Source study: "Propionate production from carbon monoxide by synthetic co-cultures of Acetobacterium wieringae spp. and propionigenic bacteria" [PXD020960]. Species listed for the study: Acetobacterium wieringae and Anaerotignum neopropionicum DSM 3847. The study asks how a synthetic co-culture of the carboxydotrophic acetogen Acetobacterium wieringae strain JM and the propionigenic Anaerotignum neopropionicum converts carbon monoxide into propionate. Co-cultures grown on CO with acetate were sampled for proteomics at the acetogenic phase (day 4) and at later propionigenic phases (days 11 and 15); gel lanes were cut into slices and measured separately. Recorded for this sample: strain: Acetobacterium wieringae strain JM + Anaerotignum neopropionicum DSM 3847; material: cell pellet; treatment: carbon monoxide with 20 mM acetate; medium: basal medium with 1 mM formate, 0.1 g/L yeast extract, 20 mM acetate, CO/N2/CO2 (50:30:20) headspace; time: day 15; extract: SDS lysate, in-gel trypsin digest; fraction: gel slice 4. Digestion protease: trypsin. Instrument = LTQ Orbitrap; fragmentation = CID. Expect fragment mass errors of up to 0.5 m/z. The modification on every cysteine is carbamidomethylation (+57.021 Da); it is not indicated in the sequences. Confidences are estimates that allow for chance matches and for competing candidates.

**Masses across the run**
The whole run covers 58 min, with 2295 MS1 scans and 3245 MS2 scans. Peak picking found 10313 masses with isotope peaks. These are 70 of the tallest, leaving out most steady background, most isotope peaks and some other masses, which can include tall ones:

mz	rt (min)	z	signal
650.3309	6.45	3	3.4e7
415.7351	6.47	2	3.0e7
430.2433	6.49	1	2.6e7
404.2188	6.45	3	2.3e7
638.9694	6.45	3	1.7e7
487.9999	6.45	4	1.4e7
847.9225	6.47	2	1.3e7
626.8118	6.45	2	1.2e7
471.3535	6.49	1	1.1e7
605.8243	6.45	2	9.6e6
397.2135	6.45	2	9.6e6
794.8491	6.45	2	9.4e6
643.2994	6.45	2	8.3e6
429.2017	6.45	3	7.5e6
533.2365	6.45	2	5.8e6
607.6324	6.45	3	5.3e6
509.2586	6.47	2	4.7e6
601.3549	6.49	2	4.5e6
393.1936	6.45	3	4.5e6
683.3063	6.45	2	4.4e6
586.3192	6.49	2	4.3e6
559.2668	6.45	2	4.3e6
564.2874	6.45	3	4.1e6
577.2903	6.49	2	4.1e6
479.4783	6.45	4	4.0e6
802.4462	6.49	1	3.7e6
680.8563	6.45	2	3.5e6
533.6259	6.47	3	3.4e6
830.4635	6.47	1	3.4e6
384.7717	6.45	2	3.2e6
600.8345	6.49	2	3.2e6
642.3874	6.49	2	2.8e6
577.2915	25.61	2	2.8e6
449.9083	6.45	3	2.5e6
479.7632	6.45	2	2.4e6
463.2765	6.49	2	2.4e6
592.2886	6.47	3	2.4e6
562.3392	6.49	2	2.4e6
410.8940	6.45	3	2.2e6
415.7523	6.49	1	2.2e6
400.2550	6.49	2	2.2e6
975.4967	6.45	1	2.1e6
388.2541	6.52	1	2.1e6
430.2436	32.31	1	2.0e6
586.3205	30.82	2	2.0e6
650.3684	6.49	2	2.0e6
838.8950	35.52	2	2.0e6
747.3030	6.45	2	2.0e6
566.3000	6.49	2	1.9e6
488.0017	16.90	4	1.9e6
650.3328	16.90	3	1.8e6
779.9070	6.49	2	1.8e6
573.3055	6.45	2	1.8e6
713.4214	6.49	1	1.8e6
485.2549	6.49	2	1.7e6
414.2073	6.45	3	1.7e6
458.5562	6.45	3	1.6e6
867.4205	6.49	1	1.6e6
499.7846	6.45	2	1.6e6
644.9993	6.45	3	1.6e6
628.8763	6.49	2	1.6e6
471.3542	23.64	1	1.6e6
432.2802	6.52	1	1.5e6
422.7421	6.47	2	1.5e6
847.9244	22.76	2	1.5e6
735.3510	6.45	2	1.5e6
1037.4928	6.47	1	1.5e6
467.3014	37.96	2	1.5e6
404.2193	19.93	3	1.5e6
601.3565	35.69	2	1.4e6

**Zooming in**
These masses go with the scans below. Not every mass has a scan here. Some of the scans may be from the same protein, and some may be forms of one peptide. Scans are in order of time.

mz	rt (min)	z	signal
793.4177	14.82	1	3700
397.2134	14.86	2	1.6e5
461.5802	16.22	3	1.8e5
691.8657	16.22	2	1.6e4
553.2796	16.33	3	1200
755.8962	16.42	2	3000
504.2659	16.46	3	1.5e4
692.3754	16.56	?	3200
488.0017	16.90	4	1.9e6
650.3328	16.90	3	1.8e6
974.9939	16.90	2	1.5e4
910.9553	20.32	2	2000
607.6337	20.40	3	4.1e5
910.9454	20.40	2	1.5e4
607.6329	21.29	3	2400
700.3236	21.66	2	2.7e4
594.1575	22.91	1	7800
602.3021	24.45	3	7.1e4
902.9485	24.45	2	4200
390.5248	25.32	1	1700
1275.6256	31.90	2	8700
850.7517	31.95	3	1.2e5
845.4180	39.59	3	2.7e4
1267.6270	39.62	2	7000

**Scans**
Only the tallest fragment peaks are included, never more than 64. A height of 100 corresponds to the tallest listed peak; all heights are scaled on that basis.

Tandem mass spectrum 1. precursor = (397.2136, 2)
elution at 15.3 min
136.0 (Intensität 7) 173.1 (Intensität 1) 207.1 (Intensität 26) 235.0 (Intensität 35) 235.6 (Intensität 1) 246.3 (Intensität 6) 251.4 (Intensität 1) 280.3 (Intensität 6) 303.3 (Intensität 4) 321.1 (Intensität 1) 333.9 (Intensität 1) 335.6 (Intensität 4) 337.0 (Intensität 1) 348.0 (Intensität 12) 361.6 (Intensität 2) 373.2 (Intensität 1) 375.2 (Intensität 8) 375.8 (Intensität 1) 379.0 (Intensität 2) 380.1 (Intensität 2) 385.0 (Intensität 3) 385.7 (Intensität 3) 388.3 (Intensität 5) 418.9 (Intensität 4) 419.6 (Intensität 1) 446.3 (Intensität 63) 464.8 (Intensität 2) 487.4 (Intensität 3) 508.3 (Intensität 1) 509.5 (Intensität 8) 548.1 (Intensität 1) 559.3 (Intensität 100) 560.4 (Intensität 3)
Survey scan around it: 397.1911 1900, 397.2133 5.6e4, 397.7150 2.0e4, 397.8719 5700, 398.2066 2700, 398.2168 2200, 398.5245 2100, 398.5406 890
Ranking:
#1 AYIAEAR [confident]
From: Type II secretion system protein (FXB42_03750, A0A5D0WTF1, Acetobacterium wieringae)
Peak annotations:
136.0 (Intensität 7) [immonium Y] 173.1 (Intensität 1) [unknown] 207.1 (Intensität 26) [a2] 235.0 (Intensität 35) [b2] 235.6 (Intensität 1) [unknown] 246.3 (Intensität 6) [y2] 251.4 (Intensität 1) [unknown] 280.3 (Intensität 6) [y5++] 303.3 (Intensität 4) [unknown] 321.1 (Intensität 1) [unknown] 333.9 (Intensität 1) [unknown] 335.6 (Intensität 4) [unknown] 337.0 (Intensität 1) [unknown] 348.0 (Intensität 12) [b3] 361.6 (Intensität 2) [y6++] 373.2 (Intensität 1) [unknown] 375.2 (Intensität 8) [y3] 375.8 (Intensität 1) [unknown] 379.0 (Intensität 2) [unknown] 380.1 (Intensität 2) [unknown] 385.0 (Intensität 3) [unknown] 385.7 (Intensität 3) [unknown] 388.3 (Intensität 5) [parent-H2O++] 418.9 (Intensität 4) [unknown] 419.6 (Intensität 1) [unknown] 446.3 (Intensität 63) [y4] 464.8 (Intensität 2) [unknown] 487.4 (Intensität 3) [unknown] 508.3 (Intensität 1) [unknown] 509.5 (Intensität 8) [unknown] 548.1 (Intensität 1) [unknown] 559.3 (Intensität 100) [y5] 560.4 (Intensität 3) [y5 M+1]

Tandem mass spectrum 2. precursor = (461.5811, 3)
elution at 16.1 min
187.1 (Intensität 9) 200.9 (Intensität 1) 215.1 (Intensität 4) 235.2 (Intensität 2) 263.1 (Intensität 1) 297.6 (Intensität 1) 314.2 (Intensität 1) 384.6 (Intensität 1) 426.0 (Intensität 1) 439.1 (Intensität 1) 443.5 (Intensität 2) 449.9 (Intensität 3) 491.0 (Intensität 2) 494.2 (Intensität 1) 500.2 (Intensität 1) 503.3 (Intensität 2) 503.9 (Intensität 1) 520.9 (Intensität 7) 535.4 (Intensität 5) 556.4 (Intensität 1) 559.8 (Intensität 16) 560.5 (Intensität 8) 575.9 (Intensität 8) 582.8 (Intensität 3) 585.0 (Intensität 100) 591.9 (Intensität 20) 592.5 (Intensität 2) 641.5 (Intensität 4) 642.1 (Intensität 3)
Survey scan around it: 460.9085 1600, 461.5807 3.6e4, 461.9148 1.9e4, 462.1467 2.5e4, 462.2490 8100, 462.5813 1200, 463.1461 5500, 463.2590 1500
Ranking:
#1 TLGATPSKAEIASH [leaning]
From: Type II secretion system protein (FXB42_03750, A0A5D0WTF1, Acetobacterium wieringae), if the peptide is right
Peak annotations:
187.1 (Intensität 9) [a2] 200.9 (Intensität 1) [unknown] 215.1 (Intensität 4) [b2] 235.2 (Intensität 2) [unknown] 263.1 (Intensität 1) [unknown] 297.6 (Intensität 1) [unknown] 314.2 (Intensität 1) [unknown] 384.6 (Intensität 1) [unknown] 426.0 (Intensität 1) [unknown] 439.1 (Intensität 1) [unknown] 443.5 (Intensität 2) [unknown] 449.9 (Intensität 3) [unknown] 491.0 (Intensität 2) [unknown] 494.2 (Intensität 1) [unknown] 500.2 (Intensität 1) [unknown] 503.3 (Intensität 2) [unknown] 503.9 (Intensität 1) [unknown] 520.9 (Intensität 7) [y10++] 535.4 (Intensität 5) [b11++] 556.4 (Intensität 1) [unknown] 559.8 (Intensität 16) [unknown] 560.5 (Intensität 8) [unknown] 575.9 (Intensität 8) [y12-H2O++] 582.8 (Intensität 3) [unknown] 585.0 (Intensität 100) [y12++] 591.9 (Intensität 20) [unknown] 592.5 (Intensität 2) [unknown] 641.5 (Intensität 4) [y13++] 642.1 (Intensität 3) [unknown]

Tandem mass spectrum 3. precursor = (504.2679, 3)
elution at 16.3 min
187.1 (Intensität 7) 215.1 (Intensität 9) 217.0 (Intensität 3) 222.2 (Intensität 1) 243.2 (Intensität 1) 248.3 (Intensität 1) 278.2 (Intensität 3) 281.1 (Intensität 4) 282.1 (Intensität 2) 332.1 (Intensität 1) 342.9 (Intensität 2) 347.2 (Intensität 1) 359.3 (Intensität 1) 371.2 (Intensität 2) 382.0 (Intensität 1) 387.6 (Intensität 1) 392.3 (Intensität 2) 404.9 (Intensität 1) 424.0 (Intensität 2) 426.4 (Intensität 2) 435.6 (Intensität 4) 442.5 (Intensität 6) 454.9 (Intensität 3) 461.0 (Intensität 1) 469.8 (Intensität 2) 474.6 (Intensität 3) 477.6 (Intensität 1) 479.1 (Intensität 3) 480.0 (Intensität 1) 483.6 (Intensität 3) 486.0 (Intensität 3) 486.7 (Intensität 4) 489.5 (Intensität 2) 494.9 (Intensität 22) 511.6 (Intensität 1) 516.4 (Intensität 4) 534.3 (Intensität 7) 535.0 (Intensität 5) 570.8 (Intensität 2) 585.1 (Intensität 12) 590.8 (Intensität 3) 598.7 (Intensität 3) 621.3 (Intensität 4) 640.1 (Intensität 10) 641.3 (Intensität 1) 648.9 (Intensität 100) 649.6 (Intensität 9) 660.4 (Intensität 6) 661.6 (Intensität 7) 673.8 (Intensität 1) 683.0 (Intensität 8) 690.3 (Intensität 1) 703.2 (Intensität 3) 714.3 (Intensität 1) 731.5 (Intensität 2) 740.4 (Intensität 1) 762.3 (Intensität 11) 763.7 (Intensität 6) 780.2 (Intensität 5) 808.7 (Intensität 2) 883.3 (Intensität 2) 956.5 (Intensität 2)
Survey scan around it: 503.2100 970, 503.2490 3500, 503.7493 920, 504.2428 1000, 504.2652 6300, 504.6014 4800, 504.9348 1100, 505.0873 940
Ranking:
#1 TLGATPSKAEIASHQ [confident]
From: Type II secretion system protein (FXB42_03750, A0A5D0WTF1, Acetobacterium wieringae)
Peak annotations:
187.1 (Intensität 7) [a2] 215.1 (Intensität 9) [b2] 217.0 (Intensität 3) [unknown] 222.2 (Intensität 1) [unknown] 243.2 (Intensität 1) [unknown] 248.3 (Intensität 1) [unknown] 278.2 (Intensität 3) [y5++] 281.1 (Intensität 4) [unknown] 282.1 (Intensität 2) [unknown] 332.1 (Intensität 1) [unknown] 342.9 (Intensität 2) [unknown] 347.2 (Intensität 1) [unknown] 359.3 (Intensität 1) [unknown] 371.2 (Intensität 2) [unknown] 382.0 (Intensität 1) [unknown] 387.6 (Intensität 1) [unknown] 392.3 (Intensität 2) [unknown] 404.9 (Intensität 1) [unknown] 424.0 (Intensität 2) [unknown] 426.4 (Intensität 2) [unknown] 435.6 (Intensität 4) [unknown] 442.5 (Intensität 6) [unknown] 454.9 (Intensität 3) [unknown] 461.0 (Intensität 1) [unknown] 469.8 (Intensität 2) [unknown] 474.6 (Intensität 3) [unknown] 477.6 (Intensität 1) [unknown] 479.1 (Intensität 3) [unknown] 480.0 (Intensität 1) [unknown] 483.6 (Intensität 3) [unknown] 486.0 (Intensität 3) [y9++] 486.7 (Intensität 4) [unknown] 489.5 (Intensität 2) [unknown] 494.9 (Intensität 22) [unknown] 511.6 (Intensität 1) [unknown] 516.4 (Intensität 4) [unknown] 534.3 (Intensität 7) [y10++] 535.0 (Intensität 5) [unknown] 570.8 (Intensität 2) [b12++] 585.1 (Intensität 12) [y11++] 590.8 (Intensität 3) [unknown] 598.7 (Intensität 3) [unknown] 621.3 (Intensität 4) [unknown] 640.1 (Intensität 10) [y13-H2O++] 641.3 (Intensität 1) [unknown] 648.9 (Intensität 100) [y13++] 649.6 (Intensität 9) [unknown] 660.4 (Intensität 6) [unknown] 661.6 (Intensität 7) [unknown] 673.8 (Intensität 1) [unknown] 683.0 (Intensität 8) [b14++] 690.3 (Intensität 1) [unknown] 703.2 (Intensität 3) [unknown] 714.3 (Intensität 1) [unknown] 731.5 (Intensität 2) [unknown] 740.4 (Intensität 1) [unknown] 762.3 (Intensität 11) [unknown] 763.7 (Intensität 6) [unknown] 780.2 (Intensität 5) [unknown] 808.7 (Intensität 2) [unknown] 883.3 (Intensität 2) [unknown] 956.5 (Intensität 2) [unknown]

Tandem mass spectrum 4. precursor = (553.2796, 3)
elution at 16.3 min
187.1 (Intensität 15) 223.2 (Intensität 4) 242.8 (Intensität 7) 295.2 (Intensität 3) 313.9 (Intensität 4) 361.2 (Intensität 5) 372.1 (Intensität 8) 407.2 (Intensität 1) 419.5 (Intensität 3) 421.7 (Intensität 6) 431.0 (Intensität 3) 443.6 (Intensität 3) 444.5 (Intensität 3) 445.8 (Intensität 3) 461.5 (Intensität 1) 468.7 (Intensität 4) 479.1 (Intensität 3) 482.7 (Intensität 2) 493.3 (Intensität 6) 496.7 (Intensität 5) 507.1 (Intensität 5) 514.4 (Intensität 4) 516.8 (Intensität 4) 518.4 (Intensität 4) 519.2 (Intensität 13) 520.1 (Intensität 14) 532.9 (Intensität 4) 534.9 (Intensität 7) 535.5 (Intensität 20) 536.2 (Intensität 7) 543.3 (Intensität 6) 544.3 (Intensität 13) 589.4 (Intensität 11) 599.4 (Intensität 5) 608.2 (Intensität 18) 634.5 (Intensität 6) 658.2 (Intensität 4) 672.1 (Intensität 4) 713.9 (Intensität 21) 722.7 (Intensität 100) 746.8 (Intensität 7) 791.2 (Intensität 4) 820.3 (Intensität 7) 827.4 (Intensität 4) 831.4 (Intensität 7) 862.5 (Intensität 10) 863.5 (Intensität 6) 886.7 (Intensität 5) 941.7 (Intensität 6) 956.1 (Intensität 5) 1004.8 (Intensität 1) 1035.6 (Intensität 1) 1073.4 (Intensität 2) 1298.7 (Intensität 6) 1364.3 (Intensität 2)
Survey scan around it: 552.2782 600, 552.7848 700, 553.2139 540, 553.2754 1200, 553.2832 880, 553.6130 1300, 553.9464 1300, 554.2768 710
Ranking:
#1 TLGATPSKAEIASHQM(ox) [confident]
From: Type II secretion system protein (FXB42_03750, A0A5D0WTF1, Acetobacterium wieringae)
Peak annotations:
187.1 (Intensität 15) [a2] 223.2 (Intensität 4) [unknown] 242.8 (Intensität 7) [unknown] 295.2 (Intensität 3) [y5++] 313.9 (Intensität 4) [unknown] 361.2 (Intensität 5) [unknown] 372.1 (Intensität 8) [unknown] 407.2 (Intensität 1) [unknown] 419.5 (Intensität 3) [unknown] 421.7 (Intensität 6) [unknown] 431.0 (Intensität 3) [y3] 443.6 (Intensität 3) [unknown] 444.5 (Intensität 3) [unknown] 445.8 (Intensität 3) [unknown] 461.5 (Intensität 1) [unknown] 468.7 (Intensität 4) [unknown] 479.1 (Intensität 3) [unknown] 482.7 (Intensität 2) [unknown] 493.3 (Intensität 6) [unknown] 496.7 (Intensität 5) [unknown] 507.1 (Intensität 5) [unknown] 514.4 (Intensität 4) [unknown] 516.8 (Intensität 4) [unknown] 518.4 (Intensität 4) [y4] 519.2 (Intensität 13) [unknown] 520.1 (Intensität 14) [y15+++] 532.9 (Intensität 4) [unknown] 534.9 (Intensität 7) [unknown] 535.5 (Intensität 20) [b11++] 536.2 (Intensität 7) [unknown] 543.3 (Intensität 6) [unknown] 544.3 (Intensität 13) [unknown] 589.4 (Intensität 11) [y5] 599.4 (Intensität 5) [unknown] 608.2 (Intensität 18) [y11++] 634.5 (Intensität 6) [unknown] 658.2 (Intensität 4) [unknown] 672.1 (Intensität 4) [unknown] 713.9 (Intensität 21) [unknown] 722.7 (Intensität 100) [y14++] 746.8 (Intensität 7) [unknown] 791.2 (Intensität 4) [unknown] 820.3 (Intensität 7) [unknown] 827.4 (Intensität 4) [b9] 831.4 (Intensität 7) [y7] 862.5 (Intensität 10) [unknown] 863.5 (Intensität 6) [unknown] 886.7 (Intensität 5) [unknown] 941.7 (Intensität 6) [unknown] 956.1 (Intensität 5) [unknown] 1004.8 (Intensität 1) [unknown] 1035.6 (Intensität 1) [unknown] 1073.4 (Intensität 2) [unknown] 1298.7 (Intensität 6) [unknown] 1364.3 (Intensität 2) [unknown]

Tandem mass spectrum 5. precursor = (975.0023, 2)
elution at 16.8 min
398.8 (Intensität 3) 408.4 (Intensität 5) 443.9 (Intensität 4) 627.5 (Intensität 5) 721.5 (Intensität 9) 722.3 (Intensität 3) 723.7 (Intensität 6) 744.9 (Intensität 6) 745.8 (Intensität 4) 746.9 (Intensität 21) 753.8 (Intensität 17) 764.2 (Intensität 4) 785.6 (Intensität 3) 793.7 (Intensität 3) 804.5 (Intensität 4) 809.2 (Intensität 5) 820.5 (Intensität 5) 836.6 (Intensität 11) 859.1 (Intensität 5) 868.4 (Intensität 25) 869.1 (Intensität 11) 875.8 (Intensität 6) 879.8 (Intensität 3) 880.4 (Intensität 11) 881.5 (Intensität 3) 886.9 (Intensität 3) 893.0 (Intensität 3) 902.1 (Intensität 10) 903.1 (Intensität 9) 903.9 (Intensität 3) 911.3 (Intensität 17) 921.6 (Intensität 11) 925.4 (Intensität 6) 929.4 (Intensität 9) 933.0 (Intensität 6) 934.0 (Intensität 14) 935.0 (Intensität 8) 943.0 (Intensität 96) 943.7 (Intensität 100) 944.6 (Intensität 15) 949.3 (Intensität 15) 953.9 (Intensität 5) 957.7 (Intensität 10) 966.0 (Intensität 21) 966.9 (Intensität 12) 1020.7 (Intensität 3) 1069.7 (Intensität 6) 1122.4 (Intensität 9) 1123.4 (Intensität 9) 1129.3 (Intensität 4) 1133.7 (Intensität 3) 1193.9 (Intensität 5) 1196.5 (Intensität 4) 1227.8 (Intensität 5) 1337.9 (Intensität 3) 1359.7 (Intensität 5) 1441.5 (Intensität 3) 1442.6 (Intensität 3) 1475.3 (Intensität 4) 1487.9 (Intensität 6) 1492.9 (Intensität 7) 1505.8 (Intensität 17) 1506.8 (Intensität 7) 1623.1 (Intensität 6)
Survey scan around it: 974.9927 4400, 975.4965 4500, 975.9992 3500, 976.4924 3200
Against scan 4, the neutral mass is about 291.17 Da heavier. Moved by the same mass, divided by the ion's charge: scan 4's y5 to 880.4 (y7 here), y7 to 1122.4 (y9 here), y11++ to 753.8 (y13++ here), y14++ to 868.4 (y16++ here).
Ranking:
#1 TLGATPSKAEIASHQM(ox)YK [confident]
From: Type II secretion system protein (FXB42_03750, A0A5D0WTF1, Acetobacterium wieringae)
Peak annotations:
398.8 (Intensität 3) [unknown] 408.4 (Intensität 5) [unknown] 443.9 (Intensität 4) [unknown] 627.5 (Intensität 5) [unknown] 721.5 (Intensität 9) [unknown] 722.3 (Intensität 3) [unknown] 723.7 (Intensität 6) [unknown] 744.9 (Intensität 6) [unknown] 745.8 (Intensität 4) [unknown] 746.9 (Intensität 21) [b15++] 753.8 (Intensität 17) [y13++] 764.2 (Intensität 4) [unknown] 785.6 (Intensität 3) [unknown] 793.7 (Intensität 3) [unknown] 804.5 (Intensität 4) [unknown] 809.2 (Intensität 5) [unknown] 820.5 (Intensität 5) [unknown] 836.6 (Intensität 11) [unknown] 859.1 (Intensität 5) [unknown] 868.4 (Intensität 25) [y16++] 869.1 (Intensität 11) [unknown] 875.8 (Intensität 6) [unknown] 879.8 (Intensität 3) [unknown] 880.4 (Intensität 11) [y7] 881.5 (Intensität 3) [y7 M+1] 886.9 (Intensität 3) [unknown] 893.0 (Intensität 3) [unknown] 902.1 (Intensität 10) [b17++] 903.1 (Intensität 9) [unknown] 903.9 (Intensität 3) [unknown] 911.3 (Intensität 17) [unknown] 921.6 (Intensität 11) [unknown] 925.4 (Intensität 6) [unknown] 929.4 (Intensität 9) [unknown] 933.0 (Intensität 6) [unknown] 934.0 (Intensität 14) [unknown] 935.0 (Intensität 8) [unknown] 943.0 (Intensität 96) [unknown] 943.7 (Intensität 100) [unknown] 944.6 (Intensität 15) [unknown] 949.3 (Intensität 15) [unknown] 953.9 (Intensität 5) [unknown] 957.7 (Intensität 10) [unknown] 966.0 (Intensität 21) [parent-H2O++] 966.9 (Intensität 12) [unknown] 1020.7 (Intensität 3) [unknown] 1069.7 (Intensität 6) [b11] 1122.4 (Intensität 9) [y9] 1123.4 (Intensität 9) [unknown] 1129.3 (Intensität 4) [unknown] 1133.7 (Intensität 3) [unknown] 1193.9 (Intensität 5) [unknown] 1196.5 (Intensität 4) [unknown] 1227.8 (Intensität 5) [b13] 1337.9 (Intensität 3) [unknown] 1359.7 (Intensität 5) [unknown] 1441.5 (Intensität 3) [unknown] 1442.6 (Intensität 3) [unknown] 1475.3 (Intensität 4) [unknown] 1487.9 (Intensität 6) [unknown] 1492.9 (Intensität 7) [b15] 1505.8 (Intensität 17) [y13] 1506.8 (Intensität 7) [y13 M+1] 1623.1 (Intensität 6) [unknown]

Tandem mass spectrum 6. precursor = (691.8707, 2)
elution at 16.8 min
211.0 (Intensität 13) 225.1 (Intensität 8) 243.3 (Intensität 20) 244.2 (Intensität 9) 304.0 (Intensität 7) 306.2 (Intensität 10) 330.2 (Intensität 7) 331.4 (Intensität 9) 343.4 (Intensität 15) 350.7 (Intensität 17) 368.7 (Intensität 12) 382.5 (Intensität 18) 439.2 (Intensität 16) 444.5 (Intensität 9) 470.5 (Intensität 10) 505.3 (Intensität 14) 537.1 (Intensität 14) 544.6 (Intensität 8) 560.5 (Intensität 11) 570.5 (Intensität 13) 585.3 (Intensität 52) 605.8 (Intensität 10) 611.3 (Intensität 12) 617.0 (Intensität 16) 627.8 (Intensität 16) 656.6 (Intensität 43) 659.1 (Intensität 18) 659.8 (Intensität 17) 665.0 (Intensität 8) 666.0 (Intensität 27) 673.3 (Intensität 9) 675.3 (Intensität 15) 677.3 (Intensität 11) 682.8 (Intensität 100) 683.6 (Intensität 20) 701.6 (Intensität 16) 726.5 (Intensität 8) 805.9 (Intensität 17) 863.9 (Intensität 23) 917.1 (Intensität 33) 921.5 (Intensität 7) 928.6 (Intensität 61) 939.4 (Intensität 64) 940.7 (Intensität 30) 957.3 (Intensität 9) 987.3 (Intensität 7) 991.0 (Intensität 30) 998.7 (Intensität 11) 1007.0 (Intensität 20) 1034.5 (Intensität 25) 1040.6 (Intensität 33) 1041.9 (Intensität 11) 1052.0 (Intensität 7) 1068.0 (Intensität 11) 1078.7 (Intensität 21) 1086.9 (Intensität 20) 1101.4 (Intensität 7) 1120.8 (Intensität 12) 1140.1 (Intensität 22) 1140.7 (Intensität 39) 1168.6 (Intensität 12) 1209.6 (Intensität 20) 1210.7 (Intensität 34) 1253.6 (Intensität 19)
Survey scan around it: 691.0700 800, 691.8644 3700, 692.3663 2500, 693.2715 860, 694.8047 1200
Ranking:
#1 TLGATPSKAEIASH [tentative]
From: Type II secretion system protein (FXB42_03750, A0A5D0WTF1, Acetobacterium wieringae), if the peptide is right
Peak annotations:
211.0 (Intensität 13) [unknown] 225.1 (Intensität 8) [y2-H2O] 243.3 (Intensität 20) [y2] 244.2 (Intensität 9) [unknown] 304.0 (Intensität 7) [unknown] 306.2 (Intensität 10) [unknown] 330.2 (Intensität 7) [unknown] 331.4 (Intensität 9) [unknown] 343.4 (Intensität 15) [b4] 350.7 (Intensität 17) [unknown] 368.7 (Intensität 12) [unknown] 382.5 (Intensität 18) [unknown] 439.2 (Intensität 16) [unknown] 444.5 (Intensität 9) [b5] 470.5 (Intensität 10) [unknown] 505.3 (Intensität 14) [unknown] 537.1 (Intensität 14) [unknown] 544.6 (Intensität 8) [unknown] 560.5 (Intensität 11) [unknown] 570.5 (Intensität 13) [unknown] 585.3 (Intensität 52) [y12++] 605.8 (Intensität 10) [unknown] 611.3 (Intensität 12) [unknown] 617.0 (Intensität 16) [unknown] 627.8 (Intensität 16) [unknown] 656.6 (Intensität 43) [unknown] 659.1 (Intensität 18) [unknown] 659.8 (Intensität 17) [unknown] 665.0 (Intensität 8) [unknown] 666.0 (Intensität 27) [unknown] 673.3 (Intensität 9) [unknown] 675.3 (Intensität 15) [unknown] 677.3 (Intensität 11) [unknown] 682.8 (Intensität 100) [parent-H2O++] 683.6 (Intensität 20) [unknown] 701.6 (Intensität 16) [unknown] 726.5 (Intensität 8) [unknown] 805.9 (Intensität 17) [unknown] 863.9 (Intensität 23) [unknown] 917.1 (Intensität 33) [unknown] 921.5 (Intensität 7) [y9-H2O] 928.6 (Intensität 61) [unknown] 939.4 (Intensität 64) [y9] 940.7 (Intensität 30) [unknown] 957.3 (Intensität 9) [unknown] 987.3 (Intensität 7) [unknown] 991.0 (Intensität 30) [unknown] 998.7 (Intensität 11) [unknown] 1007.0 (Intensität 20) [unknown] 1034.5 (Intensität 25) [unknown] 1040.6 (Intensität 33) [y10] 1041.9 (Intensität 11) [unknown] 1052.0 (Intensität 7) [unknown] 1068.0 (Intensität 11) [unknown] 1078.7 (Intensität 21) [unknown] 1086.9 (Intensität 20) [unknown] 1101.4 (Intensität 7) [unknown] 1120.8 (Intensität 12) [unknown] 1140.1 (Intensität 22) [unknown] 1140.7 (Intensität 39) [b12] 1168.6 (Intensität 12) [y12] 1209.6 (Intensität 20) [b13-H2O] 1210.7 (Intensität 34) [b13-NH3] 1253.6 (Intensität 19) [unknown]

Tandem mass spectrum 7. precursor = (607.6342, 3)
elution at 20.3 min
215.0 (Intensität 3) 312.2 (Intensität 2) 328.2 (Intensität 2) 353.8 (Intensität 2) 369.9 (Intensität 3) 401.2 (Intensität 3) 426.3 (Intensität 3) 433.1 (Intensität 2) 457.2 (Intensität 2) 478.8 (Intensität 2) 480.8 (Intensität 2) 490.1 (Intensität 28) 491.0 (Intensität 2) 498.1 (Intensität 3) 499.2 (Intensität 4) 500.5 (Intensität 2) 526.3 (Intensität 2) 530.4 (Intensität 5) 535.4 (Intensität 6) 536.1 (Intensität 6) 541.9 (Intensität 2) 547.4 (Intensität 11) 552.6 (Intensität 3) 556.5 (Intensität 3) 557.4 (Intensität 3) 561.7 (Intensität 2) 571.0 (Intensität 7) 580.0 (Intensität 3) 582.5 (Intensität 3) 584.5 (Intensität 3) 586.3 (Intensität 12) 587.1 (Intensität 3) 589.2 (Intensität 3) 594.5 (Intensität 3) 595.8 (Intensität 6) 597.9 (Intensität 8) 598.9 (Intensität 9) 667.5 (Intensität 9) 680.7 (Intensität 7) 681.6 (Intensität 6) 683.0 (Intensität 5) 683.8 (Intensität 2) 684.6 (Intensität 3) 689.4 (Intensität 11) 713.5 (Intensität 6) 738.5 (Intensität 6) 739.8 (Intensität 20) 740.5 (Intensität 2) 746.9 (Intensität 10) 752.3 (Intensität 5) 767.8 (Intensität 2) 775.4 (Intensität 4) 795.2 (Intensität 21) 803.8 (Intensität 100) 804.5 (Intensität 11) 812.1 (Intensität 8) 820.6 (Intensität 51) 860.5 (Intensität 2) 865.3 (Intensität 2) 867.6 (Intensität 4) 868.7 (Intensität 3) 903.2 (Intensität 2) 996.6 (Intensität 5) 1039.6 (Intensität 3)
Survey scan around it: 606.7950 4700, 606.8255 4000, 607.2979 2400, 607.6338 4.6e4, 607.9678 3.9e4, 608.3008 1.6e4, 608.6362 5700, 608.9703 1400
Relative to scan 5, the neutral mass is about 128.11 Da lighter. Recurring here: that scan's b15++. Shifted by that mass, divided by the ion's charge: that scan's y7 to 752.3 (y6 here), y13++ to 689.4 (y12++ here).
Ranking:
#1 TLGATPSKAEIASHQM(ox)Y [confident]
From: Type II secretion system protein (FXB42_03750, A0A5D0WTF1, Acetobacterium wieringae)
Peak annotations:
215.0 (Intensität 3) [b2] 312.2 (Intensität 2) [unknown] 328.2 (Intensität 2) [unknown] 353.8 (Intensität 2) [unknown] 369.9 (Intensität 3) [unknown] 401.2 (Intensität 3) [unknown] 426.3 (Intensität 3) [b5-H2O] 433.1 (Intensität 2) [unknown] 457.2 (Intensität 2) [y3] 478.8 (Intensität 2) [unknown] 480.8 (Intensität 2) [unknown] 490.1 (Intensität 28) [unknown] 491.0 (Intensität 2) [unknown] 498.1 (Intensität 3) [unknown] 499.2 (Intensität 4) [unknown] 500.5 (Intensität 2) [unknown] 526.3 (Intensität 2) [unknown] 530.4 (Intensität 5) [unknown] 535.4 (Intensität 6) [b11++] 536.1 (Intensität 6) [unknown] 541.9 (Intensität 2) [unknown] 547.4 (Intensität 11) [b16+++] 552.6 (Intensität 3) [unknown] 556.5 (Intensität 3) [unknown] 557.4 (Intensität 3) [unknown] 561.7 (Intensität 2) [unknown] 571.0 (Intensität 7) [b12++] 580.0 (Intensität 3) [unknown] 582.5 (Intensität 3) [unknown] 584.5 (Intensität 3) [unknown] 586.3 (Intensität 12) [unknown] 587.1 (Intensität 3) [unknown] 589.2 (Intensität 3) [unknown] 594.5 (Intensität 3) [unknown] 595.8 (Intensität 6) [unknown] 597.9 (Intensität 8) [unknown] 598.9 (Intensität 9) [unknown] 667.5 (Intensität 9) [unknown] 680.7 (Intensität 7) [unknown] 681.6 (Intensität 6) [unknown] 683.0 (Intensität 5) [b14++] 683.8 (Intensität 2) [unknown] 684.6 (Intensität 3) [unknown] 689.4 (Intensität 11) [y12++] 713.5 (Intensität 6) [unknown] 738.5 (Intensität 6) [unknown] 739.8 (Intensität 20) [y13++] 740.5 (Intensität 2) [unknown] 746.9 (Intensität 10) [b15++] 752.3 (Intensität 5) [y6] 767.8 (Intensität 2) [unknown] 775.4 (Intensität 4) [y14++] 795.2 (Intensität 21) [y15-H2O++ or y15-NH3++] 803.8 (Intensität 100) [y15++] 804.5 (Intensität 11) [unknown] 812.1 (Intensität 8) [unknown] 820.6 (Intensität 51) [b16++] 860.5 (Intensität 2) [unknown] 865.3 (Intensität 2) [y7] 867.6 (Intensität 4) [unknown] 868.7 (Intensität 3) [unknown] 903.2 (Intensität 2) [unknown] 996.6 (Intensität 5) [unknown] 1039.6 (Intensität 3) [unknown]

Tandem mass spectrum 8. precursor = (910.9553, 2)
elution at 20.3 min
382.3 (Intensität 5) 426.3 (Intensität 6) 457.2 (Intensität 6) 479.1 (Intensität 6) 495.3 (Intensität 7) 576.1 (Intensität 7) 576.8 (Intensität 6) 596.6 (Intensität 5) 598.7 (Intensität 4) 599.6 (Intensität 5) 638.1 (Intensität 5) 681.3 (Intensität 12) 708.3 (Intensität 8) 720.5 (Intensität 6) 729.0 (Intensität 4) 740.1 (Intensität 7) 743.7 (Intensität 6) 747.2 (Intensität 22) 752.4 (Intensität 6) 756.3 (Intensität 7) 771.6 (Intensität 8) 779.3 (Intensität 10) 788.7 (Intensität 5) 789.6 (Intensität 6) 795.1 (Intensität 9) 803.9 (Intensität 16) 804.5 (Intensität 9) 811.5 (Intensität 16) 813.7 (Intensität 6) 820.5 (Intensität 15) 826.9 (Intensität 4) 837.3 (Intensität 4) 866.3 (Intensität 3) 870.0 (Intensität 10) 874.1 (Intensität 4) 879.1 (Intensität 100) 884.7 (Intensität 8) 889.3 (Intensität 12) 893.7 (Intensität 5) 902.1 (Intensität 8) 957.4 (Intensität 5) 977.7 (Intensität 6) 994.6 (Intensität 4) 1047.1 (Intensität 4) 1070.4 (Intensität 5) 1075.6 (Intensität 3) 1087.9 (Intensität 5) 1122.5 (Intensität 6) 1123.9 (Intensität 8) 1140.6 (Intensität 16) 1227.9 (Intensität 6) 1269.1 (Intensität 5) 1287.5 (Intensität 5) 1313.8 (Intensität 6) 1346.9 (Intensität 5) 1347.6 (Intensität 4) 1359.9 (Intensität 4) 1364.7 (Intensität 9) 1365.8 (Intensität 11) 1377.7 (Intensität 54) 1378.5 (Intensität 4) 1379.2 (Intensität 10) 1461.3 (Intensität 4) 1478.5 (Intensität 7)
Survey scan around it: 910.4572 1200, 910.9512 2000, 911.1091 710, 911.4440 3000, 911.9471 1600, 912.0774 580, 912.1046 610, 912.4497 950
The same neutral mass as scan 7, at another charge and at about the same time. Shared peaks include that scan's b15++, b16++, y3, y6 and y15++.
Ranking:
#1 TLGATPSKAEIASHQM(ox)Y [confident]
From: Type II secretion system protein (FXB42_03750, A0A5D0WTF1, Acetobacterium wieringae)
Peak annotations:
382.3 (Intensität 5) [unknown] 426.3 (Intensität 6) [b5-H2O] 457.2 (Intensität 6) [y3] 479.1 (Intensität 6) [unknown] 495.3 (Intensität 7) [unknown] 576.1 (Intensität 7) [y4-H2O] 576.8 (Intensität 6) [unknown] 596.6 (Intensität 5) [unknown] 598.7 (Intensität 4) [unknown] 599.6 (Intensität 5) [unknown] 638.1 (Intensität 5) [unknown] 681.3 (Intensität 12) [y5] 708.3 (Intensität 8) [unknown] 720.5 (Intensität 6) [unknown] 729.0 (Intensität 4) [unknown] 740.1 (Intensität 7) [unknown] 743.7 (Intensität 6) [unknown] 747.2 (Intensität 22) [b15++] 752.4 (Intensität 6) [y6] 756.3 (Intensität 7) [b8] 771.6 (Intensität 8) [unknown] 779.3 (Intensität 10) [unknown] 788.7 (Intensität 5) [unknown] 789.6 (Intensität 6) [unknown] 795.1 (Intensität 9) [y15-H2O++] 803.9 (Intensität 16) [y15++] 804.5 (Intensität 9) [unknown] 811.5 (Intensität 16) [b16-H2O++] 813.7 (Intensität 6) [unknown] 820.5 (Intensität 15) [b16++] 826.9 (Intensität 4) [unknown] 837.3 (Intensität 4) [unknown] 866.3 (Intensität 3) [unknown] 870.0 (Intensität 10) [unknown] 874.1 (Intensität 4) [unknown] 879.1 (Intensität 100) [unknown] 884.7 (Intensität 8) [unknown] 889.3 (Intensität 12) [unknown] 893.7 (Intensität 5) [unknown] 902.1 (Intensität 8) [parent-H2O++] 957.4 (Intensität 5) [unknown] 977.7 (Intensität 6) [unknown] 994.6 (Intensität 4) [unknown] 1047.1 (Intensität 4) [unknown] 1070.4 (Intensität 5) [unknown] 1075.6 (Intensität 3) [unknown] 1087.9 (Intensität 5) [unknown] 1122.5 (Intensität 6) [b12-H2O] 1123.9 (Intensität 8) [unknown] 1140.6 (Intensität 16) [b12] 1227.9 (Intensität 6) [unknown] 1269.1 (Intensität 5) [unknown] 1287.5 (Intensität 5) [unknown] 1313.8 (Intensität 6) [unknown] 1346.9 (Intensität 5) [unknown] 1347.6 (Intensität 4) [b14-NH3] 1359.9 (Intensität 4) [unknown] 1364.7 (Intensität 9) [b14] 1365.8 (Intensität 11) [unknown] 1377.7 (Intensität 54) [y12] 1378.5 (Intensität 4) [unknown] 1379.2 (Intensität 10) [unknown] 1461.3 (Intensität 4) [unknown] 1478.5 (Intensität 7) [y13]

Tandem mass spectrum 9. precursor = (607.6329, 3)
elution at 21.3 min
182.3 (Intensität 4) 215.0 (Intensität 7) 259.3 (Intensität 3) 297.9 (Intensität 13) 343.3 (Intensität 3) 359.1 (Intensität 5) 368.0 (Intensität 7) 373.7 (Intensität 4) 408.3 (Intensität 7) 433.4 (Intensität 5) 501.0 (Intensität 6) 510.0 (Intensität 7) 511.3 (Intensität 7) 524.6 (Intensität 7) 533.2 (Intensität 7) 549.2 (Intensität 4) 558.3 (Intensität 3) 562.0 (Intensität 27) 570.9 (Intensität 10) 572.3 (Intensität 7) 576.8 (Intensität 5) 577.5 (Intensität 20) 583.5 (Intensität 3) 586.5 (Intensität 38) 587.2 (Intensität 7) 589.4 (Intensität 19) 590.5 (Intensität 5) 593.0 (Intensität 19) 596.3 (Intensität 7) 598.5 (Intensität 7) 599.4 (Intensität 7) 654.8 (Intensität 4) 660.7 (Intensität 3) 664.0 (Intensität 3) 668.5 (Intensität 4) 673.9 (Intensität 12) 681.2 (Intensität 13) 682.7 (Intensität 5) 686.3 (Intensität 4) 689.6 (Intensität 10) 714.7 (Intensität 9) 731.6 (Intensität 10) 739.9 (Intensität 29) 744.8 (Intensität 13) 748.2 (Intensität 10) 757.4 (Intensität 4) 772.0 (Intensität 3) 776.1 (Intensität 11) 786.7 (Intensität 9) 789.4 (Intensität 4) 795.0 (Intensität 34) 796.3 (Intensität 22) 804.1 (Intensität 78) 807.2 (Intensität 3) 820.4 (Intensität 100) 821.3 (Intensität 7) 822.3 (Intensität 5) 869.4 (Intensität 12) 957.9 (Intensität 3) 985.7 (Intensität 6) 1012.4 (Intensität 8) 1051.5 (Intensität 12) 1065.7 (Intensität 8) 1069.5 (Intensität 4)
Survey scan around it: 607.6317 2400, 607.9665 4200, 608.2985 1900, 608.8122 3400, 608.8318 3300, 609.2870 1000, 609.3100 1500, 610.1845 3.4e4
The same precursor as scan 7. Recurring here: that scan's b12++, b16++, y12++, y13++ and y15++.
Ranking:
#1 TLGATPSKAEIASHQM(ox)Y [confident]
From: Type II secretion system protein (FXB42_03750, A0A5D0WTF1, Acetobacterium wieringae)
Peak annotations:
182.3 (Intensität 4) [y1] 215.0 (Intensität 7) [unknown] 259.3 (Intensität 3) [unknown] 297.9 (Intensität 13) [y4++] 343.3 (Intensität 3) [b4] 359.1 (Intensität 5) [unknown] 368.0 (Intensität 7) [unknown] 373.7 (Intensität 4) [unknown] 408.3 (Intensität 7) [unknown] 433.4 (Intensität 5) [unknown] 501.0 (Intensität 6) [unknown] 510.0 (Intensität 7) [unknown] 511.3 (Intensität 7) [unknown] 524.6 (Intensität 7) [unknown] 533.2 (Intensität 7) [y9++] 549.2 (Intensität 4) [unknown] 558.3 (Intensität 3) [unknown] 562.0 (Intensität 27) [b12-H2O++] 570.9 (Intensität 10) [b12++] 572.3 (Intensität 7) [unknown] 576.8 (Intensität 5) [unknown] 577.5 (Intensität 20) [unknown] 583.5 (Intensität 3) [unknown] 586.5 (Intensität 38) [unknown] 587.2 (Intensität 7) [unknown] 589.4 (Intensität 19) [unknown] 590.5 (Intensität 5) [unknown] 593.0 (Intensität 19) [unknown] 596.3 (Intensität 7) [unknown] 598.5 (Intensität 7) [unknown] 599.4 (Intensität 7) [unknown] 654.8 (Intensität 4) [unknown] 660.7 (Intensität 3) [unknown] 664.0 (Intensität 3) [unknown] 668.5 (Intensität 4) [unknown] 673.9 (Intensität 12) [b14-H2O++] 681.2 (Intensität 13) [y5] 682.7 (Intensität 5) [unknown] 686.3 (Intensität 4) [unknown] 689.6 (Intensität 10) [y12++] 714.7 (Intensität 9) [unknown] 731.6 (Intensität 10) [unknown] 739.9 (Intensität 29) [y13++] 744.8 (Intensität 13) [unknown] 748.2 (Intensität 10) [unknown] 757.4 (Intensität 4) [unknown] 772.0 (Intensität 3) [unknown] 776.1 (Intensität 11) [unknown] 786.7 (Intensität 9) [unknown] 789.4 (Intensität 4) [unknown] 795.0 (Intensität 34) [y15-H2O++] 796.3 (Intensität 22) [unknown] 804.1 (Intensität 78) [y15++] 807.2 (Intensität 3) [unknown] 820.4 (Intensität 100) [b16++] 821.3 (Intensität 7) [unknown] 822.3 (Intensität 5) [unknown] 869.4 (Intensität 12) [unknown] 957.9 (Intensität 3) [unknown] 985.7 (Intensität 6) [unknown] 1012.4 (Intensität 8) [unknown] 1051.5 (Intensität 12) [unknown] 1065.7 (Intensität 8) [y9] 1069.5 (Intensität 4) [b11]

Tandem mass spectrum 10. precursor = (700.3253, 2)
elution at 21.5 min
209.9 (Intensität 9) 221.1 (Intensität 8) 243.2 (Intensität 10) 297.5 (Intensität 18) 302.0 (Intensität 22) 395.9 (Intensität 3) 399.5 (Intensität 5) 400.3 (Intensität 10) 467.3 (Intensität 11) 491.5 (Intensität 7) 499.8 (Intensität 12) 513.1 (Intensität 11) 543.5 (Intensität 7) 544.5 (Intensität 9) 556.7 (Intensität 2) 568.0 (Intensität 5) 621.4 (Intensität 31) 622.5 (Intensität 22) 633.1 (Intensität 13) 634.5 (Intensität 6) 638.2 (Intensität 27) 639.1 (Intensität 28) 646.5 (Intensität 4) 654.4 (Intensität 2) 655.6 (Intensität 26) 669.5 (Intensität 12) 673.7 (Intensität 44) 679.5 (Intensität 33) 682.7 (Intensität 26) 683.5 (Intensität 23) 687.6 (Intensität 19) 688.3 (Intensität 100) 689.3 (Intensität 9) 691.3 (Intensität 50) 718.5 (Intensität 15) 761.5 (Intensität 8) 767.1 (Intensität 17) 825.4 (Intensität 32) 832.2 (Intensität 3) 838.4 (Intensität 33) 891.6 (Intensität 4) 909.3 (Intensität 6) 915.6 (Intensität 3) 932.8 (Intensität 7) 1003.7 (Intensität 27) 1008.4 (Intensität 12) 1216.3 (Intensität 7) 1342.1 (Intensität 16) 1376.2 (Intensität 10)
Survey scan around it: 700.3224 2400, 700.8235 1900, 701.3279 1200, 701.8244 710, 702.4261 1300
Ranking:
#1 EVYVAAQATATEM(ox) [confident]
From: Type II secretion system protein (FXB42_03750, A0A5D0WTF1, Acetobacterium wieringae)
Peak annotations:
209.9 (Intensität 9) [unknown] 221.1 (Intensität 8) [unknown] 243.2 (Intensität 10) [unknown] 297.5 (Intensität 18) [unknown] 302.0 (Intensität 22) [unknown] 395.9 (Intensität 3) [y3] 399.5 (Intensität 5) [unknown] 400.3 (Intensität 10) [unknown] 467.3 (Intensität 11) [y4] 491.5 (Intensität 7) [unknown] 499.8 (Intensität 12) [unknown] 513.1 (Intensität 11) [unknown] 543.5 (Intensität 7) [unknown] 544.5 (Intensität 9) [unknown] 556.7 (Intensität 2) [unknown] 568.0 (Intensität 5) [y5] 621.4 (Intensität 31) [unknown] 622.5 (Intensität 22) [unknown] 633.1 (Intensität 13) [b6] 634.5 (Intensität 6) [unknown] 638.2 (Intensität 27) [unknown] 639.1 (Intensität 28) [y6] 646.5 (Intensität 4) [unknown] 654.4 (Intensität 2) [unknown] 655.6 (Intensität 26) [unknown] 669.5 (Intensität 12) [unknown] 673.7 (Intensität 44) [unknown] 679.5 (Intensität 33) [unknown] 682.7 (Intensität 26) [unknown] 683.5 (Intensität 23) [unknown] 687.6 (Intensität 19) [unknown] 688.3 (Intensität 100) [unknown] 689.3 (Intensität 9) [unknown] 691.3 (Intensität 50) [parent-H2O++] 718.5 (Intensität 15) [unknown] 761.5 (Intensität 8) [b7] 767.1 (Intensität 17) [y7] 825.4 (Intensität 32) [unknown] 832.2 (Intensität 3) [b8] 838.4 (Intensität 33) [y8] 891.6 (Intensität 4) [unknown] 909.3 (Intensität 6) [y9] 915.6 (Intensität 3) [b9-H2O] 932.8 (Intensität 7) [unknown] 1003.7 (Intensität 27) [unknown] 1008.4 (Intensität 12) [y10] 1216.3 (Intensität 7) [unknown] 1342.1 (Intensität 16) [unknown] 1376.2 (Intensität 10) [unknown]

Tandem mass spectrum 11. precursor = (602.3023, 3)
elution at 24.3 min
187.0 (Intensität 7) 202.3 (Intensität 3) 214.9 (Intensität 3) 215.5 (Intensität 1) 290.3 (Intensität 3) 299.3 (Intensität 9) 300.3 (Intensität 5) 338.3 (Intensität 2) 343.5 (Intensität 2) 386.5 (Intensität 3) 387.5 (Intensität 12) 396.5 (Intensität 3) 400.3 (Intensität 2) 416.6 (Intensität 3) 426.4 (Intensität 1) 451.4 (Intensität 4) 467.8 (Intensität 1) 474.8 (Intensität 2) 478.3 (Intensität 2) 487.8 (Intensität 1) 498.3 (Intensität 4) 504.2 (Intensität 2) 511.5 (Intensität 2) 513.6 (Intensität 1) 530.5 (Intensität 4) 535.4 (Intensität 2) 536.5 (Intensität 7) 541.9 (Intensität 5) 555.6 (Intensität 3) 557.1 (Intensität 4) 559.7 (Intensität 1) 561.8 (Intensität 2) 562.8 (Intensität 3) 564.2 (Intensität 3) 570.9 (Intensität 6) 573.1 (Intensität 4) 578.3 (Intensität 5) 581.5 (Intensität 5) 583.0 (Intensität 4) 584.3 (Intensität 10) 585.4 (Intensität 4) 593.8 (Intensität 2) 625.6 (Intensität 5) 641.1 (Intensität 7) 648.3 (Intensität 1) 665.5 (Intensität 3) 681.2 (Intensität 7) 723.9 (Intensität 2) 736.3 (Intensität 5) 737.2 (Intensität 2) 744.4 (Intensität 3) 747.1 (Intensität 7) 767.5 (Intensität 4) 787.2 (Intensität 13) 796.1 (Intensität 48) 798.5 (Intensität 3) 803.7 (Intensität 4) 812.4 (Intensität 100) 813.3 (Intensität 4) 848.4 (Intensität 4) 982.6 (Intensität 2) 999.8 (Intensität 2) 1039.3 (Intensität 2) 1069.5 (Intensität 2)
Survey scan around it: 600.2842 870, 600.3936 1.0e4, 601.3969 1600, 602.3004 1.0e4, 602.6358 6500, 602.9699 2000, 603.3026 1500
Against scan 9, this peptide measures about 15.99 Da lighter. The peaks in common include scan 9's b12++. Moved by the same mass, divided by the ion's charge: that scan's b16++ to 812.4, y15++ to 796.1.
Ranking:
#1 TLGATPSKAEIASHQMY [confident]
From: Type II secretion system protein (FXB42_03750, A0A5D0WTF1, Acetobacterium wieringae)
Peak annotations:
187.0 (Intensität 7) [unknown] 202.3 (Intensität 3) [unknown] 214.9 (Intensität 3) [unknown] 215.5 (Intensität 1) [unknown] 290.3 (Intensität 3) [unknown] 299.3 (Intensität 9) [unknown] 300.3 (Intensität 5) [unknown] 338.3 (Intensität 2) [unknown] 343.5 (Intensität 2) [unknown] 386.5 (Intensität 3) [unknown] 387.5 (Intensität 12) [y10-H2O+++] 396.5 (Intensität 3) [unknown] 400.3 (Intensität 2) [unknown] 416.6 (Intensität 3) [unknown] 426.4 (Intensität 1) [unknown] 451.4 (Intensität 4) [unknown] 467.8 (Intensität 1) [unknown] 474.8 (Intensität 2) [unknown] 478.3 (Intensität 2) [unknown] 487.8 (Intensität 1) [unknown] 498.3 (Intensität 4) [unknown] 504.2 (Intensität 2) [unknown] 511.5 (Intensität 2) [unknown] 513.6 (Intensität 1) [unknown] 530.5 (Intensität 4) [unknown] 535.4 (Intensität 2) [unknown] 536.5 (Intensität 7) [unknown] 541.9 (Intensität 5) [unknown] 555.6 (Intensität 3) [unknown] 557.1 (Intensität 4) [unknown] 559.7 (Intensität 1) [unknown] 561.8 (Intensität 2) [unknown] 562.8 (Intensität 3) [unknown] 564.2 (Intensität 3) [unknown] 570.9 (Intensität 6) [b12++] 573.1 (Intensität 4) [unknown] 578.3 (Intensität 5) [y4] 581.5 (Intensität 5) [unknown] 583.0 (Intensität 4) [unknown] 584.3 (Intensität 10) [unknown] 585.4 (Intensität 4) [unknown] 593.8 (Intensität 2) [unknown] 625.6 (Intensität 5) [unknown] 641.1 (Intensität 7) [unknown] 648.3 (Intensität 1) [unknown] 665.5 (Intensität 3) [unknown] 681.2 (Intensität 7) [unknown] 723.9 (Intensität 2) [unknown] 736.3 (Intensität 5) [y6] 737.2 (Intensität 2) [y6 M+1] 744.4 (Intensität 3) [unknown] 747.1 (Intensität 7) [b15++] 767.5 (Intensität 4) [y14++] 787.2 (Intensität 13) [y15-H2O++] 796.1 (Intensität 48) [y15++] 798.5 (Intensität 3) [unknown] 803.7 (Intensität 4) [unknown] 812.4 (Intensität 100) [b16++] 813.3 (Intensität 4) [unknown] 848.4 (Intensität 4) [unknown] 982.6 (Intensität 2) [unknown] 999.8 (Intensität 2) [unknown] 1039.3 (Intensität 2) [unknown] 1069.5 (Intensität 2) [unknown]

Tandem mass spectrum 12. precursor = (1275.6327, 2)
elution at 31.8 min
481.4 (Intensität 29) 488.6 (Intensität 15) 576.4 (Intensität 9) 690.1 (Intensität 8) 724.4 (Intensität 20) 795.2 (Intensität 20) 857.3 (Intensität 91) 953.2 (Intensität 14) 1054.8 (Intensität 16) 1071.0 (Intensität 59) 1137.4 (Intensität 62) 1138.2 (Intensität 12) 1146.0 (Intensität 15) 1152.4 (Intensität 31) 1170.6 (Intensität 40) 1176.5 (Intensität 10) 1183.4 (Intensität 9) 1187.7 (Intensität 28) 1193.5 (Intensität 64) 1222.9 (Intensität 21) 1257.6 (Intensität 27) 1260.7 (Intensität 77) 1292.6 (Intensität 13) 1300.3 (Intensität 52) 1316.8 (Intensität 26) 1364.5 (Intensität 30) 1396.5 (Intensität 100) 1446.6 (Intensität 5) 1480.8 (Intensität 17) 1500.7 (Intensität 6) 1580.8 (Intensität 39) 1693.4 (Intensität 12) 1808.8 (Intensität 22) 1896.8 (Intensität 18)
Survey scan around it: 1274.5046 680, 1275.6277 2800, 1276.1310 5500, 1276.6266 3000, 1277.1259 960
Ranking:
#1 IAGNNGTNDITDGGLSTAM(ox)GSVEVIK [fairly confident]
From: Type II secretion system protein (FXB42_03750, A0A5D0WTF1, Acetobacterium wieringae)
Peak annotations:
481.4 (Intensität 29) [unknown] 488.6 (Intensität 15) [unknown] 576.4 (Intensität 9) [unknown] 690.1 (Intensität 8) [unknown] 724.4 (Intensität 20) [b8-H2O] 795.2 (Intensität 20) [unknown] 857.3 (Intensität 91) [b9] 953.2 (Intensität 14) [b10-NH3 or y19-H2O++] 1054.8 (Intensität 16) [unknown] 1071.0 (Intensität 59) [unknown] 1137.4 (Intensität 62) [y11] 1138.2 (Intensität 12) [unknown] 1146.0 (Intensität 15) [y23-H2O++] 1152.4 (Intensität 31) [unknown] 1170.6 (Intensität 40) [unknown] 1176.5 (Intensität 10) [unknown] 1183.4 (Intensität 9) [y24++] 1187.7 (Intensität 28) [unknown] 1193.5 (Intensität 64) [unknown] 1222.9 (Intensität 21) [unknown] 1257.6 (Intensität 27) [unknown] 1260.7 (Intensität 77) [unknown] 1292.6 (Intensität 13) [unknown] 1300.3 (Intensität 52) [b14] 1316.8 (Intensität 26) [unknown] 1364.5 (Intensität 30) [y14] 1396.5 (Intensität 100) [b15-NH3] 1446.6 (Intensität 5) [unknown] 1480.8 (Intensität 17) [unknown] 1500.7 (Intensität 6) [b16] 1580.8 (Intensität 39) [y16] 1693.4 (Intensität 12) [unknown] 1808.8 (Intensität 22) [y18] 1896.8 (Intensität 18) [unknown]

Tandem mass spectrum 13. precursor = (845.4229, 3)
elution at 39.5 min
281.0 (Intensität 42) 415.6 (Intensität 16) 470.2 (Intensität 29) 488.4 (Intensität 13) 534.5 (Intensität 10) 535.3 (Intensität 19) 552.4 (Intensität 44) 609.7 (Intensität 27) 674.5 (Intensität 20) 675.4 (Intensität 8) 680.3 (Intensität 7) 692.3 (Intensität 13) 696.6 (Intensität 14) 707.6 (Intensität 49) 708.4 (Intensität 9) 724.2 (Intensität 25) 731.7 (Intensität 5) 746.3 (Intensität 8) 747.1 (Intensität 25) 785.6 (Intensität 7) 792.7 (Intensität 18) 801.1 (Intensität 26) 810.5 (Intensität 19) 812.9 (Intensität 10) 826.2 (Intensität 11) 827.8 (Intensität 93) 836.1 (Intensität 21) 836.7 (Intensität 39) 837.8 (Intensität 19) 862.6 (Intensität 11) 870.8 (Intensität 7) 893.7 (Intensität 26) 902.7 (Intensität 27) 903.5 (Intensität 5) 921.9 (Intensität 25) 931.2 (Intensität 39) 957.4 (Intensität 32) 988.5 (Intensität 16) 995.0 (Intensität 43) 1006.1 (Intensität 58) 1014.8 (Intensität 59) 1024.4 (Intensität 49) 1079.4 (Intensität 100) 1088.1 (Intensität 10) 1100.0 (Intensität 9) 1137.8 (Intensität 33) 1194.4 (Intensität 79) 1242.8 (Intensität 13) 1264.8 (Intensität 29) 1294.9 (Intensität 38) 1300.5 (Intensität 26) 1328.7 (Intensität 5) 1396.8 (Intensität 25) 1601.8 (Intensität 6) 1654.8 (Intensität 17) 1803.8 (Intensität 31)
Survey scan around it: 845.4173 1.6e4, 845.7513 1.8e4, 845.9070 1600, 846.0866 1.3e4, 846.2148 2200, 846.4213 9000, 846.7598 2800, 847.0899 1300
Ranking:
#1 IAGNNGTNDITDGGLSTAMGSVEVIK [fairly confident]
From: Type II secretion system protein (FXB42_03750, A0A5D0WTF1, Acetobacterium wieringae)
Peak annotations:
281.0 (Intensität 42) [unknown] 415.6 (Intensität 16) [unknown] 470.2 (Intensität 29) [b5] 488.4 (Intensität 13) [y4] 534.5 (Intensität 10) [unknown] 535.3 (Intensität 19) [unknown] 552.4 (Intensität 44) [unknown] 609.7 (Intensität 27) [unknown] 674.5 (Intensität 20) [y6] 675.4 (Intensität 8) [y6 M+1] 680.3 (Intensität 7) [unknown] 692.3 (Intensität 13) [unknown] 696.6 (Intensität 14) [unknown] 707.6 (Intensität 49) [b15++] 708.4 (Intensität 9) [unknown] 724.2 (Intensität 25) [b8-H2O or y15-NH3++] 731.7 (Intensität 5) [y7] 746.3 (Intensität 8) [unknown] 747.1 (Intensität 25) [unknown] 785.6 (Intensität 7) [unknown] 792.7 (Intensität 18) [b17-H2O++] 801.1 (Intensität 26) [b17++] 810.5 (Intensität 19) [unknown] 812.9 (Intensität 10) [unknown] 826.2 (Intensität 11) [unknown] 827.8 (Intensität 93) [b18-H2O++] 836.1 (Intensität 21) [unknown] 836.7 (Intensität 39) [b18++] 837.8 (Intensität 19) [unknown] 862.6 (Intensität 11) [y8] 870.8 (Intensität 7) [unknown] 893.7 (Intensität 26) [b19-H2O++] 902.7 (Intensität 27) [b19++] 903.5 (Intensität 5) [unknown] 921.9 (Intensität 25) [b20-H2O++] 931.2 (Intensität 39) [b20++] 957.4 (Intensität 32) [unknown] 988.5 (Intensität 16) [unknown] 995.0 (Intensität 43) [unknown] 1006.1 (Intensität 58) [unknown] 1014.8 (Intensität 59) [b22-H2O++] 1024.4 (Intensität 49) [b22++] 1079.4 (Intensität 100) [b23-H2O++] 1088.1 (Intensität 10) [unknown] 1100.0 (Intensität 9) [unknown] 1137.8 (Intensität 33) [b24++] 1194.4 (Intensität 79) [b25++] 1242.8 (Intensität 13) [unknown] 1264.8 (Intensität 29) [unknown] 1294.9 (Intensität 38) [unknown] 1300.5 (Intensität 26) [b14] 1328.7 (Intensität 5) [unknown] 1396.8 (Intensität 25) [unknown] 1601.8 (Intensität 6) [b17] 1654.8 (Intensität 17) [b18-H2O] 1803.8 (Intensität 31) [b19]

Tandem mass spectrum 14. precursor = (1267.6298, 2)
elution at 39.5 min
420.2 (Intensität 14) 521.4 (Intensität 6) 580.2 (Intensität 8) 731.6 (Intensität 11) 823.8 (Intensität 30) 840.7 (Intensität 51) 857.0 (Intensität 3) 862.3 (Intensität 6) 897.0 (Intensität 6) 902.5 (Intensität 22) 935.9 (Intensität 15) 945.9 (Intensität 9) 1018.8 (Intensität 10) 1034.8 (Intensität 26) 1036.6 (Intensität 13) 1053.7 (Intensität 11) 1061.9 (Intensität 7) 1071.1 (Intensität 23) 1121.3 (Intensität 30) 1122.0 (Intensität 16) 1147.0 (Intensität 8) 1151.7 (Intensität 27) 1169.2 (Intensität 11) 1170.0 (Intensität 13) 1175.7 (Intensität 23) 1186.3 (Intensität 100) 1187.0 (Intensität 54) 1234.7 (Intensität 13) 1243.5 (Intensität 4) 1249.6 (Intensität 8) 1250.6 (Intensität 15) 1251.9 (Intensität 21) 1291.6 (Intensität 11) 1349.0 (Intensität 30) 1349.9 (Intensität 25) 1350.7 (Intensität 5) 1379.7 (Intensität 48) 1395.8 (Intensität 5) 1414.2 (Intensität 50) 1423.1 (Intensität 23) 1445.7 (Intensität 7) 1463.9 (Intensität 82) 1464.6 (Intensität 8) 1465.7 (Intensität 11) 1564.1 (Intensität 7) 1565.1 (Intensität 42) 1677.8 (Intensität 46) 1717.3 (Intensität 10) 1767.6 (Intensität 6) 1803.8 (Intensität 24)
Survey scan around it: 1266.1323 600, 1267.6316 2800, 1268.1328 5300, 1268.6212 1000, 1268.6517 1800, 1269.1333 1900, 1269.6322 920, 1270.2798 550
Ranking:
#1 IAGNNGTNDITDGGLSTAMGSVEVIK [confident]
From: Type II secretion system protein (FXB42_03750, A0A5D0WTF1, Acetobacterium wieringae)
Peak annotations:
420.2 (Intensität 14) [unknown] 521.4 (Intensität 6) [unknown] 580.2 (Intensität 8) [unknown] 731.6 (Intensität 11) [y7] 823.8 (Intensität 30) [unknown] 840.7 (Intensität 51) [b9-NH3] 857.0 (Intensität 3) [unknown] 862.3 (Intensität 6) [unknown] 897.0 (Intensität 6) [y18++] 902.5 (Intensität 22) [unknown] 935.9 (Intensität 15) [unknown] 945.9 (Intensität 9) [unknown] 1018.8 (Intensität 10) [unknown] 1034.8 (Intensität 26) [y10] 1036.6 (Intensität 13) [unknown] 1053.7 (Intensität 11) [b11-H2O] 1061.9 (Intensität 7) [unknown] 1071.1 (Intensität 23) [unknown] 1121.3 (Intensität 30) [unknown] 1122.0 (Intensität 16) [y11] 1147.0 (Intensität 8) [unknown] 1151.7 (Intensität 27) [unknown] 1169.2 (Intensität 11) [unknown] 1170.0 (Intensität 13) [unknown] 1175.7 (Intensität 23) [y24++] 1186.3 (Intensität 100) [unknown] 1187.0 (Intensität 54) [b12] 1234.7 (Intensität 13) [y12] 1243.5 (Intensität 4) [b13] 1249.6 (Intensität 8) [unknown] 1250.6 (Intensität 15) [unknown] 1251.9 (Intensität 21) [unknown] 1291.6 (Intensität 11) [y13] 1349.0 (Intensität 30) [y14] 1349.9 (Intensität 25) [y14 M+1] 1350.7 (Intensität 5) [unknown] 1379.7 (Intensität 48) [unknown] 1395.8 (Intensität 5) [b15-H2O] 1414.2 (Intensität 50) [unknown] 1423.1 (Intensität 23) [unknown] 1445.7 (Intensität 7) [y15-H2O] 1463.9 (Intensität 82) [y15] 1464.6 (Intensität 8) [unknown] 1465.7 (Intensität 11) [unknown] 1564.1 (Intensität 7) [unknown] 1565.1 (Intensität 42) [y16] 1677.8 (Intensität 46) [y17] 1717.3 (Intensität 10) [unknown] 1767.6 (Intensität 6) [unknown] 1803.8 (Intensität 24) [b19]

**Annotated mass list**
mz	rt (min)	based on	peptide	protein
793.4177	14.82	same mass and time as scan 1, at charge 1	AYIAEAR	Type II secretion system protein (A0A5D0WTF1)
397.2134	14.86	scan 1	AYIAEAR	Type II secretion system protein (A0A5D0WTF1)
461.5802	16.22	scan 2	TLGATPSKAEIASH (uncertain)	Type II secretion system protein (A0A5D0WTF1), if the peptide is right
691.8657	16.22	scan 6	TLGATPSKAEIASH (only a guess)	Type II secretion system protein (A0A5D0WTF1), if the peptide is right
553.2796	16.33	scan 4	TLGATPSKAEIASHQM(ox)	Type II secretion system protein (A0A5D0WTF1)
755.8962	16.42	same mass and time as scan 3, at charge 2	TLGATPSKAEIASHQ	Type II secretion system protein (A0A5D0WTF1)
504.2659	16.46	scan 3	TLGATPSKAEIASHQ	Type II secretion system protein (A0A5D0WTF1)
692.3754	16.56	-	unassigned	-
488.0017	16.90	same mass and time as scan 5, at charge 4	TLGATPSKAEIASHQM(ox)YK	Type II secretion system protein (A0A5D0WTF1)
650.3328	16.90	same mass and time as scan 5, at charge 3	TLGATPSKAEIASHQM(ox)YK	Type II secretion system protein (A0A5D0WTF1)
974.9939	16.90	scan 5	TLGATPSKAEIASHQM(ox)YK	Type II secretion system protein (A0A5D0WTF1)
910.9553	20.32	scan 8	TLGATPSKAEIASHQM(ox)Y	Type II secretion system protein (A0A5D0WTF1)
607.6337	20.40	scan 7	TLGATPSKAEIASHQM(ox)Y	Type II secretion system protein (A0A5D0WTF1)
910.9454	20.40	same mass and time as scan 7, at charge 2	TLGATPSKAEIASHQM(ox)Y	Type II secretion system protein (A0A5D0WTF1)
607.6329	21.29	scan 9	TLGATPSKAEIASHQM(ox)Y	Type II secretion system protein (A0A5D0WTF1)
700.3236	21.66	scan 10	EVYVAAQATATEM(ox)	Type II secretion system protein (A0A5D0WTF1)
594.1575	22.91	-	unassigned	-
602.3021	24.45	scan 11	TLGATPSKAEIASHQMY	Type II secretion system protein (A0A5D0WTF1)
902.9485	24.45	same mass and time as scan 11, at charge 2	TLGATPSKAEIASHQMY	Type II secretion system protein (A0A5D0WTF1)
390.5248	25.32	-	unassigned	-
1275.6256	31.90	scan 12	IAGNNGTNDITDGGLSTAM(ox)GSVEVIK	Type II secretion system protein (A0A5D0WTF1)
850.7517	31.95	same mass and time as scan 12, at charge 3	IAGNNGTNDITDGGLSTAM(ox)GSVEVIK	Type II secretion system protein (A0A5D0WTF1)
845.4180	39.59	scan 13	IAGNNGTNDITDGGLSTAMGSVEVIK	Type II secretion system protein (A0A5D0WTF1)
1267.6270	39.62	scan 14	IAGNNGTNDITDGGLSTAMGSVEVIK	Type II secretion system protein (A0A5D0WTF1)

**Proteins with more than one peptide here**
- Scans 1, 3, 4, 5, 7, 8, 9, 10, 11, 12, 13 and 14: 7 peptides of Type II secretion system protein (FXB42_03750, A0A5D0WTF1, Acetobacterium wieringae). These scans cover residues 48-93 and 96-113 of its 190 residues. Scans 2 and 6 may belong here too.